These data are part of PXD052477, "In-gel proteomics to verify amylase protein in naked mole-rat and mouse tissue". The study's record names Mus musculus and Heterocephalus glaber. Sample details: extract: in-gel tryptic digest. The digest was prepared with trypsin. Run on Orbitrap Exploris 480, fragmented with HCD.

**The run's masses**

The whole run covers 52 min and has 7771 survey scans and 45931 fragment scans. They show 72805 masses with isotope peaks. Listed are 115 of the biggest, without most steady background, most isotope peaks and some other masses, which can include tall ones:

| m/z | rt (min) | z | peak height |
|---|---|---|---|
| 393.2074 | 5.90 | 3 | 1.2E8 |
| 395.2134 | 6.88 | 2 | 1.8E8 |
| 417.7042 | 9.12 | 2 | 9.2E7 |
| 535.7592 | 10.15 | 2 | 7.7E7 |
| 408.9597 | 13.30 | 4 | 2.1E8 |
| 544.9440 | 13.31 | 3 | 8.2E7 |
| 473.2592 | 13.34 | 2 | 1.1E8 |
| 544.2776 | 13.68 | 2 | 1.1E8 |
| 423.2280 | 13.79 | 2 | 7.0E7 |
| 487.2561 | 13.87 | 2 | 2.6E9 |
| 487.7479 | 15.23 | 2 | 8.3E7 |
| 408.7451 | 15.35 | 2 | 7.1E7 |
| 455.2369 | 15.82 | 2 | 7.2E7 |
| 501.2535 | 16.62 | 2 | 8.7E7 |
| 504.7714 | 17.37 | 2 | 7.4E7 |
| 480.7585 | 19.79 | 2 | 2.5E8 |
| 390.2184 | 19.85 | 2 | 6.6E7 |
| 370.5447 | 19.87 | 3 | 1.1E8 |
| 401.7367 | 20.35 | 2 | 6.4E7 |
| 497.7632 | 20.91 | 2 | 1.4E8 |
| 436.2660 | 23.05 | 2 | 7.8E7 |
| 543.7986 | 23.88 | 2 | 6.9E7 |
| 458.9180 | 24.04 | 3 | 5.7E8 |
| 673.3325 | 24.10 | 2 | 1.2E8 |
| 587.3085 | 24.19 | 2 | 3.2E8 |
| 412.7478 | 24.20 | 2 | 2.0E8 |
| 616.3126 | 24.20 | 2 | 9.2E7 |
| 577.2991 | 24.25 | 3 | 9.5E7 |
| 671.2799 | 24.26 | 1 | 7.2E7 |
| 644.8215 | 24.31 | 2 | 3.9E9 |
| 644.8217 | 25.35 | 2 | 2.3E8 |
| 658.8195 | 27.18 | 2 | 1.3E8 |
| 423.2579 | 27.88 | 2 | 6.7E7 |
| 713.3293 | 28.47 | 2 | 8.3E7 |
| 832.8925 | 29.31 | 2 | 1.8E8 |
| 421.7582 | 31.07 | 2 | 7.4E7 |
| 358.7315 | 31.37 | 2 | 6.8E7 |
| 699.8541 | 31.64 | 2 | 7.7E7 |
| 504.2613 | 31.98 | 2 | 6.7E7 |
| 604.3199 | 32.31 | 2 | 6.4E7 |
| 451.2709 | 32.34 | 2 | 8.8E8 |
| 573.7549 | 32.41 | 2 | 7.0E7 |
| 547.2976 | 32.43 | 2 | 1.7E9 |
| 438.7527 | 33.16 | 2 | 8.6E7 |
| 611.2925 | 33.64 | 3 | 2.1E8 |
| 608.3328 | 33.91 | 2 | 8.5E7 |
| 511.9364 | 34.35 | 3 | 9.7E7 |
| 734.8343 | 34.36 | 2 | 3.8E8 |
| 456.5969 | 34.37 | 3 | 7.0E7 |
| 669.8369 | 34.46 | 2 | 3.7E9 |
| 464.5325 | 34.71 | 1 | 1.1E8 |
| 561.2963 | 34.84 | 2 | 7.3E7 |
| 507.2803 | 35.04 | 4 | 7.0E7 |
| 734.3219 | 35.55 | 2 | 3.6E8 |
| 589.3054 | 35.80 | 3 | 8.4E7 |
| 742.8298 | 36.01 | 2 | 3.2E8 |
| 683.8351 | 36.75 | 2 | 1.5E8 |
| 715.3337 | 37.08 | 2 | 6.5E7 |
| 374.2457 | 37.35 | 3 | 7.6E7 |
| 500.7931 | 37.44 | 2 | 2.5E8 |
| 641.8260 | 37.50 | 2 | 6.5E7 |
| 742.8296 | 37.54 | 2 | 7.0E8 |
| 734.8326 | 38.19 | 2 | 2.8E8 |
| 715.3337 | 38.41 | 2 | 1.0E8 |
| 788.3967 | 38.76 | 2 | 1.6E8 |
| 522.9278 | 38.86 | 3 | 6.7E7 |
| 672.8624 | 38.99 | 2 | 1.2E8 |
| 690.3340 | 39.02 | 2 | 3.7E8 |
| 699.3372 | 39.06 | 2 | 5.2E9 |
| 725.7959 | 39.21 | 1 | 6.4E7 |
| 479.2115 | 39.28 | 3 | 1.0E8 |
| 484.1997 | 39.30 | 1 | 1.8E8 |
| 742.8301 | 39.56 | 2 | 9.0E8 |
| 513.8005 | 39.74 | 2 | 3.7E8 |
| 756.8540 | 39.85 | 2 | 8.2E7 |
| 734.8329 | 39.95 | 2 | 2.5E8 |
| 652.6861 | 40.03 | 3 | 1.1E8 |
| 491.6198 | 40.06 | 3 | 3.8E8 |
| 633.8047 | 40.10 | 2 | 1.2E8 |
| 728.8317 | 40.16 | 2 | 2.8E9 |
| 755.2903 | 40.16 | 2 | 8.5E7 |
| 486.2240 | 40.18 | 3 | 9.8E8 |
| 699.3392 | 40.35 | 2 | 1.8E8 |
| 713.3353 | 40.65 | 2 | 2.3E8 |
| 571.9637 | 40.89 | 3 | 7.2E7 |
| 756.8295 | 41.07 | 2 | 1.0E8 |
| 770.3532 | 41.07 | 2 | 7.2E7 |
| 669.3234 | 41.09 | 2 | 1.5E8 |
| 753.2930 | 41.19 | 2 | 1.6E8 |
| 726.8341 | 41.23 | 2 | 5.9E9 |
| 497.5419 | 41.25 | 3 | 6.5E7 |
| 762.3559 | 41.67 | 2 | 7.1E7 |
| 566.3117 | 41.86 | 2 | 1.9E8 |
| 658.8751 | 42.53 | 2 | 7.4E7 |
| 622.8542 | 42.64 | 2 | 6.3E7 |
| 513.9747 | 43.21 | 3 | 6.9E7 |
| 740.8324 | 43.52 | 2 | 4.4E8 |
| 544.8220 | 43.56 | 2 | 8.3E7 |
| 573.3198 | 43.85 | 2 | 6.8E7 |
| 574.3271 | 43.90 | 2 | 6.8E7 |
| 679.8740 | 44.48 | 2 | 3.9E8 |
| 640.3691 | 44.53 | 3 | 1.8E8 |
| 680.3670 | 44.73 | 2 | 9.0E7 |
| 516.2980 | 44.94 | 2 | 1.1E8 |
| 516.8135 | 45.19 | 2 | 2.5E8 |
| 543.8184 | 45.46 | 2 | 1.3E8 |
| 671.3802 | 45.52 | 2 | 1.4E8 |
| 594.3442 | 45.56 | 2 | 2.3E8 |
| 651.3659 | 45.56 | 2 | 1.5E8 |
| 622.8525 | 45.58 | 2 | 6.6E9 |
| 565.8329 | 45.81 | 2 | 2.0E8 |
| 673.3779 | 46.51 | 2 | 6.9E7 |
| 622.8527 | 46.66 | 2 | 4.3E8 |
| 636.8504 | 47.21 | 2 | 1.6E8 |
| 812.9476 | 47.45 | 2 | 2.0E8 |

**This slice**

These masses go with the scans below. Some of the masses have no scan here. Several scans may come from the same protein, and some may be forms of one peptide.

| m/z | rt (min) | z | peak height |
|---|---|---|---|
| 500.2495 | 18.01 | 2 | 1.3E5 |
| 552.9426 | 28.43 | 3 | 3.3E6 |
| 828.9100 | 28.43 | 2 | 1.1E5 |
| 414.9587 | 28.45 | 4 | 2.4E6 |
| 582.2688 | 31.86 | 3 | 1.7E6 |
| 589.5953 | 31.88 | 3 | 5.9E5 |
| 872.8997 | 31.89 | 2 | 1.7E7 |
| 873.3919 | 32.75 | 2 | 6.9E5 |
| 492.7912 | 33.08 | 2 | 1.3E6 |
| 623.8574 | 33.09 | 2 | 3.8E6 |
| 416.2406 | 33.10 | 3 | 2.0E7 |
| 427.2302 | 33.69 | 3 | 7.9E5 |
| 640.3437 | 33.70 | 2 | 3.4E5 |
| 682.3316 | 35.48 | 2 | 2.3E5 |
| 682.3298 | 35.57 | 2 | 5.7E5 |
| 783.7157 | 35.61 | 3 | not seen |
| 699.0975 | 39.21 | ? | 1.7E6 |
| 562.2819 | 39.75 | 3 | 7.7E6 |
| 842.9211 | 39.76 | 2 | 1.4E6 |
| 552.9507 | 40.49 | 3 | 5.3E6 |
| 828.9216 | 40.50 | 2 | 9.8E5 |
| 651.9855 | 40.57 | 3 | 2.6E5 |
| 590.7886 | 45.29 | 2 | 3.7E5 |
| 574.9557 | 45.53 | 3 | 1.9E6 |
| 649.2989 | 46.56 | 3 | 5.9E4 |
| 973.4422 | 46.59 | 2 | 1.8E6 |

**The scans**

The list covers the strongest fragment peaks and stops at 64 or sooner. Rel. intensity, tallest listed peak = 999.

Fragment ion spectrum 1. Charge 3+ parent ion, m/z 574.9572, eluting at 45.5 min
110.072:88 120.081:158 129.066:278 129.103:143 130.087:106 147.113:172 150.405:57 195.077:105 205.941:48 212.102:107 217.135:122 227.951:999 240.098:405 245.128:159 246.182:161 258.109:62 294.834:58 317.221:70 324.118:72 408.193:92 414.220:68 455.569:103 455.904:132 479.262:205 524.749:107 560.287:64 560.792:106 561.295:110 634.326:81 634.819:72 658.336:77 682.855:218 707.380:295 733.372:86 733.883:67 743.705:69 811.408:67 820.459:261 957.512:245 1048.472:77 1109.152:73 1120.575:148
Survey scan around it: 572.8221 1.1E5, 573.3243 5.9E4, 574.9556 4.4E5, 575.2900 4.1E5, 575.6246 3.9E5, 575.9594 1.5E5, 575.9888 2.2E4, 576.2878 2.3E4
Fragment matches: y1 +K 147.113, y2 +V 246.182, y3 +A 317.221, y6 +FNE 707.380, y7 +L 820.459, y8 +H 957.512, y8^2 479.262, y9 +Y 1120.575, y9^2 560.792, y10^2 +F 634.326, y11^2 +P 682.855, y11^3 455.569, y12^2 +T 733.372, b2 +EQ 258.109, y1-H2O 129.103, y1-NH3 130.087, b2-H2O 240.098, PF-CO internal 217.135, PF internal 245.128, PFY internal 408.193, PFYHL internal 658.336, imm(H) 110.072, imm(F) 120.081, y11^3 isotope 455.904, y9^2 isotope 561.295
Top hit: EQTPFYHLFNEAVK
How sure: near certain

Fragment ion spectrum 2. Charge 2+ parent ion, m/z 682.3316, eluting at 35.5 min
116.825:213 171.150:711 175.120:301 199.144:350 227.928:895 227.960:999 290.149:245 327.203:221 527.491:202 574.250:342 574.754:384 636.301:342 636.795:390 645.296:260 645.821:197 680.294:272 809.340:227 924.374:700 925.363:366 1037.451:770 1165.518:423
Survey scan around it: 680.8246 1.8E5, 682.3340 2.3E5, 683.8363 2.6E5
Fragment matches: y1 +R 175.120, y2 +D 290.149, y5 +NFE 680.294, y6 +E 809.340, y7 +D 924.374, y8 +L 1037.451, y9 +Q 1165.518, b2 +VV 199.144, b3 +Q 327.203, y9-H2O^2 574.250, y9-NH3^2 574.754, a2 171.150
Top hit: VVQLDENFEDR
How sure: near certain

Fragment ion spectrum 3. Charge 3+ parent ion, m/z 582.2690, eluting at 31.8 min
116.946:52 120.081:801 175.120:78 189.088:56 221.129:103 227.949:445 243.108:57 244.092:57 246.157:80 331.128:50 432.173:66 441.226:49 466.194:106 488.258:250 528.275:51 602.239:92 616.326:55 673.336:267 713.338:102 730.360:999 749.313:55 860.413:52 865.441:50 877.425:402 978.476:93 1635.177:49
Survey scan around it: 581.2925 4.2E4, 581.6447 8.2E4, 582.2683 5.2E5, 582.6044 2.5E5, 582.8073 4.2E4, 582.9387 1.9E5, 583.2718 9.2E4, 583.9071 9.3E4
Fragment matches: y1 +R 175.120, y2 +A 246.157, y4 +NQ 488.258, y5 +Q 616.326, y6 +G 673.336, y7 +G 730.360, y8 +F 877.425, y9 +T 978.476, b2 +TS 189.088, b4 +QD 432.173, y7-NH3 713.338, y8-NH3 860.413, b6-H2O 602.239, b7-H2O 749.313, QN internal 243.108, QD internal 244.092, SQD internal 331.128, imm(F) 120.081
Top hit: TSQDTSFTFGGQNQAR
How sure: near certain

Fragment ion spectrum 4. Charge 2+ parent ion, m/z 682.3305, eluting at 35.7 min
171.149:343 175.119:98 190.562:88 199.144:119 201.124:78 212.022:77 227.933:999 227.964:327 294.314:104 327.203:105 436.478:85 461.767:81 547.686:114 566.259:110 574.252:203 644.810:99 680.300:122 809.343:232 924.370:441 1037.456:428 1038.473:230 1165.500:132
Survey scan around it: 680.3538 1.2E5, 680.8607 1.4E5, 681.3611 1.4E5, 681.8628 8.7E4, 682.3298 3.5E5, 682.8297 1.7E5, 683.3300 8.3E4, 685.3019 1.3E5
The same precursor as scan 2 and at about the same time. Shared peaks include that scan's b2, b3, y1, y5, y6, y7, y8 and y9.
Fragment matches: y1 +R 175.119, y4 +FED 566.259, y5 +N 680.300, y6 +E 809.343, y7 +D 924.370, y8 +L 1037.456, y9 +Q 1165.500, b2 +VV 199.144, b3 +Q 327.203, y9-H2O^2 574.252, a2 171.149
Top hit: VVQLDENFEDR
How sure: near certain

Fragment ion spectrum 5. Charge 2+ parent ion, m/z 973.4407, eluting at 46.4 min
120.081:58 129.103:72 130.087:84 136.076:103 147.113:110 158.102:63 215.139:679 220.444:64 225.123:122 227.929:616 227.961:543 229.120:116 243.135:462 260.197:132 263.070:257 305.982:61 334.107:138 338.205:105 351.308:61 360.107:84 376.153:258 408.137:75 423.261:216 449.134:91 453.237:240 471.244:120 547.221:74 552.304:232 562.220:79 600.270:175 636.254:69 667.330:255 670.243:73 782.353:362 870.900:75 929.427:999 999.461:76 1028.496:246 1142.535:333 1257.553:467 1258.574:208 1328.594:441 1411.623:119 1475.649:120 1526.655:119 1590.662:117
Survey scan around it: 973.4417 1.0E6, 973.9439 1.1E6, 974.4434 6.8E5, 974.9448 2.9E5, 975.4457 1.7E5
Fragment matches: y1 +K 147.113, y2 +L 260.197, y3 +Y 423.261, y4 +E 552.304, y5 +D 667.330, y6 +D 782.353, y7 +F 929.427, y8 +V 1028.496, y9 +N 1142.535, y10 +D 1257.553, y11 +A 1328.594, y12 +M(ox) 1475.649, y13 +D 1590.662, b2 +EI 243.135, b4 +LD 471.244, y1-H2O 129.103, y1-NH3 130.087, y13-CH4SO 1526.655, b2-H2O 225.123, b3-H2O 338.205, b4-H2O 453.237, b5-H2O 600.270, a2 215.139, LD internal 229.120, DM(ox) internal 263.070, DM(ox)A internal 334.107, LDM(ox) internal 376.153, DEY internal 408.137, DM(ox)AD internal 449.134, imm(F) 120.081, imm(Y) 136.076
Top hit: EILDM(ox)ADNVFDDEYLK
How sure: near certain

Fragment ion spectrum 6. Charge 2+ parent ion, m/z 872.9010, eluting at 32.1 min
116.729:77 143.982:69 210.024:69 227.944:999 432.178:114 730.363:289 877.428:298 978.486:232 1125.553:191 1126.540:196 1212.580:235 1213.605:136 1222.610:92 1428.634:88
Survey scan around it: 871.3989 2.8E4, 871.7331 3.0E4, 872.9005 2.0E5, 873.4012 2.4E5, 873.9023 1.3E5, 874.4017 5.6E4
The same neutral mass as scan 3, at another charge and at about the same time. The peaks in common include scan 3's b4, y7, y8 and y9.
Fragment matches: y7 730.363, y8 +F 877.428, y9 +T 978.486, y10 +F 1125.553, y11 +S 1212.580, y13 +DT 1428.634, b4 432.178
Top hit: TSQDTSFTFGGQNQAR
How sure: very likely

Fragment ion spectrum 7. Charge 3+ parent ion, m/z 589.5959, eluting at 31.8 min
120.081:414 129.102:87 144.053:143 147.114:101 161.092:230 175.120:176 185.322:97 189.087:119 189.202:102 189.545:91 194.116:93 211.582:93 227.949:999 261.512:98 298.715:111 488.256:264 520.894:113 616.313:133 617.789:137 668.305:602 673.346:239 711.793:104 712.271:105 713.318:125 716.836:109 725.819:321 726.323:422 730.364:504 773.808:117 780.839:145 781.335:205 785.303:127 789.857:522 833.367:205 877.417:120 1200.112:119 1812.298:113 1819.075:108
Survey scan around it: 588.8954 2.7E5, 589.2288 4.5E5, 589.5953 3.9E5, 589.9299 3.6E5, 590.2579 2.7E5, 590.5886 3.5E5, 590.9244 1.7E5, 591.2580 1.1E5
Fragment matches: none
Top hit: no peptide assigned

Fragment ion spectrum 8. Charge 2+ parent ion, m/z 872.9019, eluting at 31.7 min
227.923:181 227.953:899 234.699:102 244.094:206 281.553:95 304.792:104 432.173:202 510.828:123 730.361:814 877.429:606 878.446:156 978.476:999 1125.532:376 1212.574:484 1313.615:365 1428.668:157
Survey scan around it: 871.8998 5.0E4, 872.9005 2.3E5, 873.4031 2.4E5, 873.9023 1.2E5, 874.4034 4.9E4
The same precursor as scan 6 and at about the same time. Recurring here: that scan's b4, y7, y8, y9, y10 and y11.
Fragment matches: y7 730.361, y8 +F 877.429, y9 +T 978.476, y10 +F 1125.532, y11 +S 1212.574, y12 +T 1313.615, y13 +D 1428.668, b4 432.173, QD internal 244.094
Top hit: TSQDTSFTFGGQNQAR
How sure: very likely

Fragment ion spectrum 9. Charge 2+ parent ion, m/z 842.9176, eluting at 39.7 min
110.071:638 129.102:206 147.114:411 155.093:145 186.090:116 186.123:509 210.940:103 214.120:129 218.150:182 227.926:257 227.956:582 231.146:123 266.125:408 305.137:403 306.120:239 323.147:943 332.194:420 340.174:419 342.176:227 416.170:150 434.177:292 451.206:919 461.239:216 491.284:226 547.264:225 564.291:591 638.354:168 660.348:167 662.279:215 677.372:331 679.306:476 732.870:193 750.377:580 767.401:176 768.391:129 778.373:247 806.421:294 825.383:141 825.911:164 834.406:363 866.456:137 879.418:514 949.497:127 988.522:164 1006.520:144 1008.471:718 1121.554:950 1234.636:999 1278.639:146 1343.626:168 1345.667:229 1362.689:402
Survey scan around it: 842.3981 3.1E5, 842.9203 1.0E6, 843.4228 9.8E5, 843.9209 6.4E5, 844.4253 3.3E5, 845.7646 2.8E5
Fragment matches: y1 +K 147.114, y2 +A 218.150, y3 +N 332.194, y4 +E 461.239, y5 +W(diox) 679.306, y6 +V 778.373, y7 +T 879.418, y8 +E 1008.471, y9 +L 1121.554, y10 +L 1234.636, y11 +Q 1362.689, y12^2 +H 750.377, b2 +AN 186.090, b3 +H 323.147, b4 +Q 451.206, b5 +L 564.291, b6 +L 677.372, b7 +E 806.421, b9 +TV 1006.520, y1-H2O 129.102, y5-NH3 662.279, y11-NH3 1345.667, b3-H2O 305.137, b3-NH3 306.120, b4-NH3 434.177, b5-NH3 547.264, b6-NH3 660.348, b9-H2O 988.522, prec-NH3^2 834.406, HQ internal 266.125, imm(H) 110.071
Top hit: ANHQLLETVW(diox)ENAK
How sure: very likely

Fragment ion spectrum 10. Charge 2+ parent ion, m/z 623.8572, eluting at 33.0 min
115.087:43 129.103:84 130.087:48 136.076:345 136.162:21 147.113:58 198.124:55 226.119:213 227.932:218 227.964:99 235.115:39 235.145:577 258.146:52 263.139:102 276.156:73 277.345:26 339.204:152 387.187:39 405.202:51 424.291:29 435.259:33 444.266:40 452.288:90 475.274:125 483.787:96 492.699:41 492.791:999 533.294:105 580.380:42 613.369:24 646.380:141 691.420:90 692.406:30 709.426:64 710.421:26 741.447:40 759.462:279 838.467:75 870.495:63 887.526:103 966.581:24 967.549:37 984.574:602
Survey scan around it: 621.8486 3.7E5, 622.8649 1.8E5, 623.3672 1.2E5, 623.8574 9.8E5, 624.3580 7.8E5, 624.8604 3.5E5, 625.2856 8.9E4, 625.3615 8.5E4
Fragment matches: y1 +K 147.113, y2 +E 276.156, y3 +E 405.202, y4 +K 533.294, y5 +L 646.380, y6 +L 759.462, y7 +Q 887.526, y7^2 444.266, y8 +P 984.574, y8^2 492.791, b2 +YV 263.139, y1-H2O 129.103, y1-NH3 130.087, y2-H2O 258.146, y3-H2O 387.187, y6-H2O 741.447, y7-NH3 870.495, y7-H2O^2 435.259, y8-NH3 967.549, y8-H2O^2 483.787, a2 235.145, PQ-CO internal 198.124, PQ internal 226.119, PQL internal 339.204, PQLL internal 452.288, PQLLK internal 580.380, PQLLKE internal 709.426, imm(Y) 136.076
Top hit: YVPQLLKEEK
How sure: near certain

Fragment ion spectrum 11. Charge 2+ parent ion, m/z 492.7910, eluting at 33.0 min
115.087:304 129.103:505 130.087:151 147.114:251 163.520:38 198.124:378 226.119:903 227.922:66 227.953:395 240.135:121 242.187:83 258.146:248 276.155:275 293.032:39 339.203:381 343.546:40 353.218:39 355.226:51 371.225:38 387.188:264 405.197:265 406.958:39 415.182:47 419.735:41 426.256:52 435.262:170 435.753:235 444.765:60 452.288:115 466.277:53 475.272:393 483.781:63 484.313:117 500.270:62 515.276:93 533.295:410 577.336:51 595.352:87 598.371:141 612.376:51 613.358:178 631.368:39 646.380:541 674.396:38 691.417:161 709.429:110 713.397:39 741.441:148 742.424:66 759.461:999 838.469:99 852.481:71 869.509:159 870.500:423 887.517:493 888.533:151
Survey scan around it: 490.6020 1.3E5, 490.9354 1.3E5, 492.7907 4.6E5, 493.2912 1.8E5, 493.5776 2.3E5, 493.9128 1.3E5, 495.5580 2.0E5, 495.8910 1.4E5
Against scan 10, the neutral mass is about 262.13 Da lighter. The two peak together, so the shorter may have broken off the longer in the ion source. The peaks in common include that scan's y1, y2, y3, y4, y5, y6 and y7.
Fragment matches: y1 +K 147.114, y2 +E 276.155, y3 +E 405.197, y4 +K 533.295, y5 +L 646.380, y6 +L 759.461, y7 +Q 887.517, b2 +PQ 226.119, b3 +L 339.203, b4 +L 452.288, b6 +KE 709.429, b7 +E 838.469, b7^2 419.735, y1-H2O 129.103, y1-NH3 130.087, y2-H2O 258.146, y3-H2O 387.188, y4-H2O 515.276, y6-H2O 741.441, y6-H2O^2 371.225, y7-H2O 869.509, y7-NH3 870.500, y7-NH3^2 435.753, b4-NH3 435.262, b6-H2O 691.417, a2 198.124, prec-H2O^2 483.781, LK internal 242.187, LLKE internal 484.313, LKEE internal 500.270
Top hit: PQLLKEEK
How sure: near certain

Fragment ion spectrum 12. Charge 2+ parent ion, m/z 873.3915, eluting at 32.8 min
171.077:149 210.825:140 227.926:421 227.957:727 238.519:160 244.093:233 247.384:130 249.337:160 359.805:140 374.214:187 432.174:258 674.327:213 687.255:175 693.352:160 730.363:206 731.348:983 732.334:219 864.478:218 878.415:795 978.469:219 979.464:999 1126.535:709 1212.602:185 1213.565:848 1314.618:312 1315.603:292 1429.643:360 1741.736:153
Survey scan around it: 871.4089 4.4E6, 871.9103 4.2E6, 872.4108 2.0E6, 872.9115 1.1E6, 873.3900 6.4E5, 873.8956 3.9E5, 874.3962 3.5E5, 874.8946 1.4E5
Against scan 8, the neutral mass is about 0.98 Da heavier. Recurring here: scan 8's b4. Moved by the same mass: that scan's y7 to 731.348, y8 to 878.415, y9 to 979.464, y10 to 1126.535, y11 to 1213.565.
Fragment matches: y3 +QAR 374.214, y6 +GQN(deam) 674.327, y7 +G 731.348, y8 +F 878.415, y9 +T 979.464, y10 +F 1126.535, y11 +S 1213.565, y12 +T 1314.618, y13 +D 1429.643, b4 432.174, b2-H2O 171.077, QD internal 244.093
Top hit: TSQDTSFTFGGQN(deam)QAR
How sure: very likely
Could also be: TSQDTSFTFGGQ(deam)NQAR [long shot]

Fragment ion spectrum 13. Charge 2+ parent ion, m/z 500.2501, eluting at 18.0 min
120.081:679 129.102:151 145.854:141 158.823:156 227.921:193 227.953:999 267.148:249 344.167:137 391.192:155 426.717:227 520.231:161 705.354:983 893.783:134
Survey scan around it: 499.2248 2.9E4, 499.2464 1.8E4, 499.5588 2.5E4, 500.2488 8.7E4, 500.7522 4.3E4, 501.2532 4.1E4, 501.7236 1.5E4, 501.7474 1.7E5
Fragment matches: y3 +SER 391.192, y4 +E 520.231, y6 +GK 705.354, y7^2 +F 426.717, a2 267.148, imm(F) 120.081
Top hit: FFGKESER
How sure: very likely

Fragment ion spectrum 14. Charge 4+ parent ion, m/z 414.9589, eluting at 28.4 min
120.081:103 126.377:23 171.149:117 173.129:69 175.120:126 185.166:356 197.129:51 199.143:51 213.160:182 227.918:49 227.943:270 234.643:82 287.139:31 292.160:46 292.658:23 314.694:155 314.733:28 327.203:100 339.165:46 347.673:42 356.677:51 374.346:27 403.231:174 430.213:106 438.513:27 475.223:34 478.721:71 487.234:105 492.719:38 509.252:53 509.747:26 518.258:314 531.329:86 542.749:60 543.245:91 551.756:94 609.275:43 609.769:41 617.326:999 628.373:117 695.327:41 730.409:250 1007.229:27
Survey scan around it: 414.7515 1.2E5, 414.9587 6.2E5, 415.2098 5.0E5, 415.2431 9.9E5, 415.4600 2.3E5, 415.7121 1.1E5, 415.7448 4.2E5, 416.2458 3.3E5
Relative to scan 2, this peptide measures about 293.16 Da heavier. Shared peaks include scan 2's b2, b3 and y1.
Fragment matches: y1 +R 175.120, y3^2 +RH 234.643, y4^2 +D 292.160, y5^2 +E 356.677, y6^2 +F 430.213, y6^3 287.139, y7^2 +N 487.234, y8^2 +E 551.756, y9^2 +D 609.275, b2 +VV 199.143, b3 +Q 327.203, y5-NH3 695.327, y5-H2O^2 347.673, y7-NH3^2 478.721, y8-H2O^2 542.749, y8-NH3^2 543.245, a2 171.149, imm(F) 120.081
Top hit: VVQLDENFEDRHR
How sure: near certain

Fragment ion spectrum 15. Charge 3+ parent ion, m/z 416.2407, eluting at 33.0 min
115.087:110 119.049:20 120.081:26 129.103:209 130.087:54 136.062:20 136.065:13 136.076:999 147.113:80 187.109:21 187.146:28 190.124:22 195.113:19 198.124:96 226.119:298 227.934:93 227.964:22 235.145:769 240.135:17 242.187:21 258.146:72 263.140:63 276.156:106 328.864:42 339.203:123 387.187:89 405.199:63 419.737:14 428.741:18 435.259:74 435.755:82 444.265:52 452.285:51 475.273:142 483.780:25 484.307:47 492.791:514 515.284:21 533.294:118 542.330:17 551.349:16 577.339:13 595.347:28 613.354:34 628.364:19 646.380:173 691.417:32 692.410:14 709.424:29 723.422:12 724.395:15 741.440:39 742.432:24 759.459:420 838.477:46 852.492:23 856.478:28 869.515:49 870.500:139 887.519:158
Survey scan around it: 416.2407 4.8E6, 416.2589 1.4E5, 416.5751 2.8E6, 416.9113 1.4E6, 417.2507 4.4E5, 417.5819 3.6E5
Same neutral mass as scan 10, at another charge and at about the same time. The peaks in common include scan 10's y2, y3, y4, y5, y6, y7, y7^2 and y8^2.
Fragment matches: y1 +K 147.113, y2 +E 276.156, y3 +E 405.199, y4 +K 533.294, y5 +L 646.380, y6 +L 759.459, y7 +Q 887.519, y7^2 444.265, y8^2 +P 492.791, y8^3 328.864, y9^2 +V 542.330, b2 +YV 263.140, y1-H2O 129.103, y1-NH3 130.087, y2-H2O 258.146, y3-H2O 387.187, y4-H2O 515.284, y5-H2O 628.364, y6-NH3 742.432, y7-H2O 869.515, y7-NH3 870.500, y7-H2O^2 435.259, y7-NH3^2 435.755, y8-H2O^2 483.780, a2 235.145, PQ-CO internal 198.124, PQ internal 226.119, LK internal 242.187, PQL internal 339.203, PQLL internal 452.285, PQLLKE internal 709.424, imm(Y) 136.076
Top hit: YVPQLLKEEK
How sure: near certain

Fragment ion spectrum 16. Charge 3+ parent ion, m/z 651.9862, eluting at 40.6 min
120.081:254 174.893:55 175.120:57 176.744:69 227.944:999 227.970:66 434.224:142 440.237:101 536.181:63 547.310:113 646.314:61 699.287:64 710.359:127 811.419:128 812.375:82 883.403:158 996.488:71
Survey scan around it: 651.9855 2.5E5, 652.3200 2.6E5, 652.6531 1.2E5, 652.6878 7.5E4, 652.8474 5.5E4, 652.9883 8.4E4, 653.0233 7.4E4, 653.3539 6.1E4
Fragment matches: y4 434.224, y5 +I 547.310, y6 +Y 710.359, y7 +T 811.419, b6 699.287, b7 +I 812.375, b8 +A 883.403, b9 +L 996.488, prec-NH3^3 646.314, imm(F) 120.081
Top hit: FQDNHGIALM(ox)TYISEAK
How sure: near certain

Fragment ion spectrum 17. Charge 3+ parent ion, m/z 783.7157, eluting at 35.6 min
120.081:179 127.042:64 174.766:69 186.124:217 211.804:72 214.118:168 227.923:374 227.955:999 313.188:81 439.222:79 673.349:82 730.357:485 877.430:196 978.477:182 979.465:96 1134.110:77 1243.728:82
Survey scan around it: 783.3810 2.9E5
Fragment matches: y6 673.349, y7 +G 730.357, y8 +F 877.430, y8^2 439.222, y9 +T 978.477, b2 +NV 214.118, b3 +V 313.188, b18-NH3^2 979.465, a2 186.124, imm(F) 120.081
Top hit: NVVYKTSQDTSFTFGGQNQAR picked at isotope +1
How sure: very likely

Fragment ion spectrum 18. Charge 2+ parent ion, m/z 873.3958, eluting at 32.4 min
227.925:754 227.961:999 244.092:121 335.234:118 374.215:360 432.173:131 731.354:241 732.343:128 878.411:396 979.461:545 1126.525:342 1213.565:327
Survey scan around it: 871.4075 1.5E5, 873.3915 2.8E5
Same precursor as scan 12 and at about the same time. The peaks in common include scan 12's b4, y3, y8, y9, y10 and y11.
Fragment matches: y3 +QAR 374.215, y8 878.411, y9 +T 979.461, y10 +F 1126.525, y11 +S 1213.565, b4 432.173, QD internal 244.092
Top hit: TSQDTSFTFGGQN(deam)QAR
How sure: likely
Could also be: TSQDTSFTFGGQ(deam)NQAR [long shot]; TSQDTSFTFGGQNQ(deam)AR [long shot]

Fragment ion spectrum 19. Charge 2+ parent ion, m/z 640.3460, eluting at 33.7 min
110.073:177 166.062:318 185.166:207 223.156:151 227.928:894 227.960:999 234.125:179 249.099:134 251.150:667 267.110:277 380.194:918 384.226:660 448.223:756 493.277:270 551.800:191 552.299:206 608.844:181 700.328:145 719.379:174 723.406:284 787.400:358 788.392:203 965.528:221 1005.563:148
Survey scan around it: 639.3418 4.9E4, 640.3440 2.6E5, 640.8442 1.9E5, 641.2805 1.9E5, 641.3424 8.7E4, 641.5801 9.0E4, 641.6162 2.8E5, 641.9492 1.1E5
Fragment matches: y4 448.223, y7 +PEI 787.400, b2 +IH 251.150, b3 +E 380.194, b4 +L 493.277, b6 +PE 719.379, y4-CH4SO 384.226, y7-CH4SO 723.406, y9-CH4SO 965.528, a2 223.156, imm(H) 110.073
Top hit: IHELPEIPGM(ox)K
How sure: very likely

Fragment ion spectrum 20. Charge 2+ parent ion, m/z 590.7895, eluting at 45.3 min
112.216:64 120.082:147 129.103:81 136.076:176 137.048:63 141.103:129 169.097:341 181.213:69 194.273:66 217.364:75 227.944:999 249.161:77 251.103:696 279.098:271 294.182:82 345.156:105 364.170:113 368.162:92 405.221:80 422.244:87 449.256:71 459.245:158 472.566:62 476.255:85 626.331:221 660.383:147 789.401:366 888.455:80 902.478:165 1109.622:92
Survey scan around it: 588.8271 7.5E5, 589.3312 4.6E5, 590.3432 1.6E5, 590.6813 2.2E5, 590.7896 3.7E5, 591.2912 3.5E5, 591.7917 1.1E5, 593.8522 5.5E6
Fragment matches: y2 +FK 294.182, y3 +Q 422.244, y5 +GF 626.331, y6 +Y 789.401, y7 +I 902.478, b2 +DY 279.098, y1-H2O 129.103, a2 251.103, YGF internal 368.162, imm(F) 120.082, imm(Y) 136.076
Top hit: DYIYGFQFK
How sure: near certain

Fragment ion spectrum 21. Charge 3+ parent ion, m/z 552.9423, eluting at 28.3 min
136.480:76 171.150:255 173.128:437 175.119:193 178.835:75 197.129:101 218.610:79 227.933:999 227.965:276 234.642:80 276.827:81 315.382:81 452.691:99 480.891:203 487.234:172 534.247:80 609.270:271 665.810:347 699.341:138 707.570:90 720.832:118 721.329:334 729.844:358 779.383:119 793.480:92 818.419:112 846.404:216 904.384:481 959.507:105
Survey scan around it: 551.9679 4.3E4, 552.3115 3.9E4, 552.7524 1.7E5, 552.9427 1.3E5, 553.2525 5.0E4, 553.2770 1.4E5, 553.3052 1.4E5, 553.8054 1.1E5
The same neutral mass as scan 14, in a different charge state and at about the same time. Recurring here: that scan's y1, y3^2, y7^2 and y9^2.
Fragment matches: y1 +R 175.119, y3^2 +RH 234.642, y7^2 487.234, y9^2 +DE 609.270, y10^2 +L 665.810, y11^2 +Q 729.844, y12^2 +V 779.383, y11-H2O^2 720.832, y11-NH3^2 721.329, a2 171.150
Top hit: VVQLDENFEDRHR
How sure: near certain

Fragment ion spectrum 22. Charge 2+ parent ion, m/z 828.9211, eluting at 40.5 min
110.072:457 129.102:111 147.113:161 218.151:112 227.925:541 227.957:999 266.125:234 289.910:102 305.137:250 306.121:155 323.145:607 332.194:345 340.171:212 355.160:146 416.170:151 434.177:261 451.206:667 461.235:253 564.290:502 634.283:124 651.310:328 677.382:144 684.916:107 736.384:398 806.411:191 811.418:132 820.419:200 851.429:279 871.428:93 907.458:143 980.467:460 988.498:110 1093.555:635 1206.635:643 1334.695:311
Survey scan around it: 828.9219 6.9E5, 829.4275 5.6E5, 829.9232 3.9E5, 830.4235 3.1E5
Relative to scan 9, this peptide measures about 27.99 Da lighter. The peaks in common include scan 9's b4, b5, b6, b7, y1, y2, y3 and y4. Shifted by that mass: scan 9's y5 to 651.310, y7 to 851.429, y8 to 980.467, y9 to 1093.555, y10 to 1206.635.
Fragment matches: y1 +K 147.113, y2 +A 218.151, y3 +N 332.194, y4 +E 461.235, y5 +W(kyn) 651.310, y7 +TV 851.429, y8 +E 980.467, y9 +L 1093.555, y10 +L 1206.635, y11 +Q 1334.695, y12^2 +H 736.384, b3 +ANH 323.145, b4 +Q 451.206, b5 +L 564.290, b6 +L 677.382, b7 +E 806.411, b8 +T 907.458, y1-H2O 129.102, y5-NH3 634.283, b3-H2O 305.137, b3-NH3 306.121, b4-NH3 434.177, prec-NH3^2 820.419, HQ internal 266.125, imm(H) 110.072
Top hit: ANHQLLETVW(kyn)ENAK
How sure: very likely

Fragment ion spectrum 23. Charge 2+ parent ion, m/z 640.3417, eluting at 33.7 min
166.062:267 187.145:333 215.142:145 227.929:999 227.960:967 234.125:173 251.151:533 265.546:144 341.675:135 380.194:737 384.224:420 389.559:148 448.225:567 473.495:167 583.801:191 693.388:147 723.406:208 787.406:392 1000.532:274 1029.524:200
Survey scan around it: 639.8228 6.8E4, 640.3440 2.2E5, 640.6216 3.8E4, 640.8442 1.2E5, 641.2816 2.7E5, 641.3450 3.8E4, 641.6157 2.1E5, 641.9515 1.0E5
Same precursor as scan 19 and at about the same time. The peaks in common include scan 19's b2, b3, y4 and y7.
Fragment matches: y4 448.225, y7 +PEI 787.406, y9 +EL 1029.524, y10^2 +H 583.801, b2 +IH 251.151, b3 +E 380.194, y4-CH4SO 384.224, y7-CH4SO 723.406
Top hit: IHELPEIPGM(ox)K
How sure: near certain

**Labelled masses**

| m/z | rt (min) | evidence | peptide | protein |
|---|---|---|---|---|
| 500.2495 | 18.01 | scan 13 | FFGKESER | ART3 |
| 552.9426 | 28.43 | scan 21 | VVQLDENFEDRHR | ART3 |
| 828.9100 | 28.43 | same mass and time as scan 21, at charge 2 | VVQLDENFEDRHR | ART3 |
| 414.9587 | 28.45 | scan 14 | VVQLDENFEDRHR | ART3 |
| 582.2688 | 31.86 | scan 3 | TSQDTSFTFGGQNQAR | ART3 |
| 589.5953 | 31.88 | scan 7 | unlabelled | - |
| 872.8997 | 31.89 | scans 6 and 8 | TSQDTSFTFGGQNQAR | ART3 |
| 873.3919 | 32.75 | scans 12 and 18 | TSQDTSFTFGGQN(deam)QAR (site uncertain) | ART3 |
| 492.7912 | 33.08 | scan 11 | PQLLKEEK | ART3 |
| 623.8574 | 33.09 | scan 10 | YVPQLLKEEK | ART3 |
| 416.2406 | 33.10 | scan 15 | YVPQLLKEEK | ART3 |
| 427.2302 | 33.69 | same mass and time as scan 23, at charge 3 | IHELPEIPGM(ox)K | ART3 |
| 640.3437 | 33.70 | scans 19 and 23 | IHELPEIPGM(ox)K | ART3 |
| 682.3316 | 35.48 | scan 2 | VVQLDENFEDR | ART3 |
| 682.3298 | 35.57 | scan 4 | VVQLDENFEDR | ART3 |
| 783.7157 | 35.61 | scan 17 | NVVYKTSQDTSFTFGGQNQAR picked at isotope +1 | ART3 |
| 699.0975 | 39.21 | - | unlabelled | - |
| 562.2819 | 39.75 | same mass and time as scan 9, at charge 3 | ANHQLLETVW(diox)ENAK | ART3 |
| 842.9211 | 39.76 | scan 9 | ANHQLLETVW(diox)ENAK | ART3 |
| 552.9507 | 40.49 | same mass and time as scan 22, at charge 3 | ANHQLLETVW(kyn)ENAK | ART3 |
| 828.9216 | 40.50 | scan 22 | ANHQLLETVW(kyn)ENAK | ART3 |
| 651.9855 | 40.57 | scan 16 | FQDNHGIALM(ox)TYISEAK | ART3 |
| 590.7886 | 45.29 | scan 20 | DYIYGFQFK | ART3 |
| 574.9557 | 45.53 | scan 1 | EQTPFYHLFNEAVK | ART3 |
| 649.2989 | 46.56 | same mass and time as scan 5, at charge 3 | EILDM(ox)ADNVFDDEYLK | ART3 |
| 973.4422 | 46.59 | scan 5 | EILDM(ox)ADNVFDDEYLK | ART3 |

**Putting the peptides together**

- Scans 1, 2, 3, 4, 5, 6, 8, 9, 10, 11, 12, 13, 14, 15, 16, 17, 18, 19, 20, 21, 22 and 23: 13 peptides of NAD(P)(+)--arginine ADP-ribosyltransferase (ART3, A0A0P6J770, Heterocephalus glaber). These scans cover residues 27-42, 51-74, 90-120, 128-136, 159-179, 214-221, 296-306 and 318-330 of its 384 residues.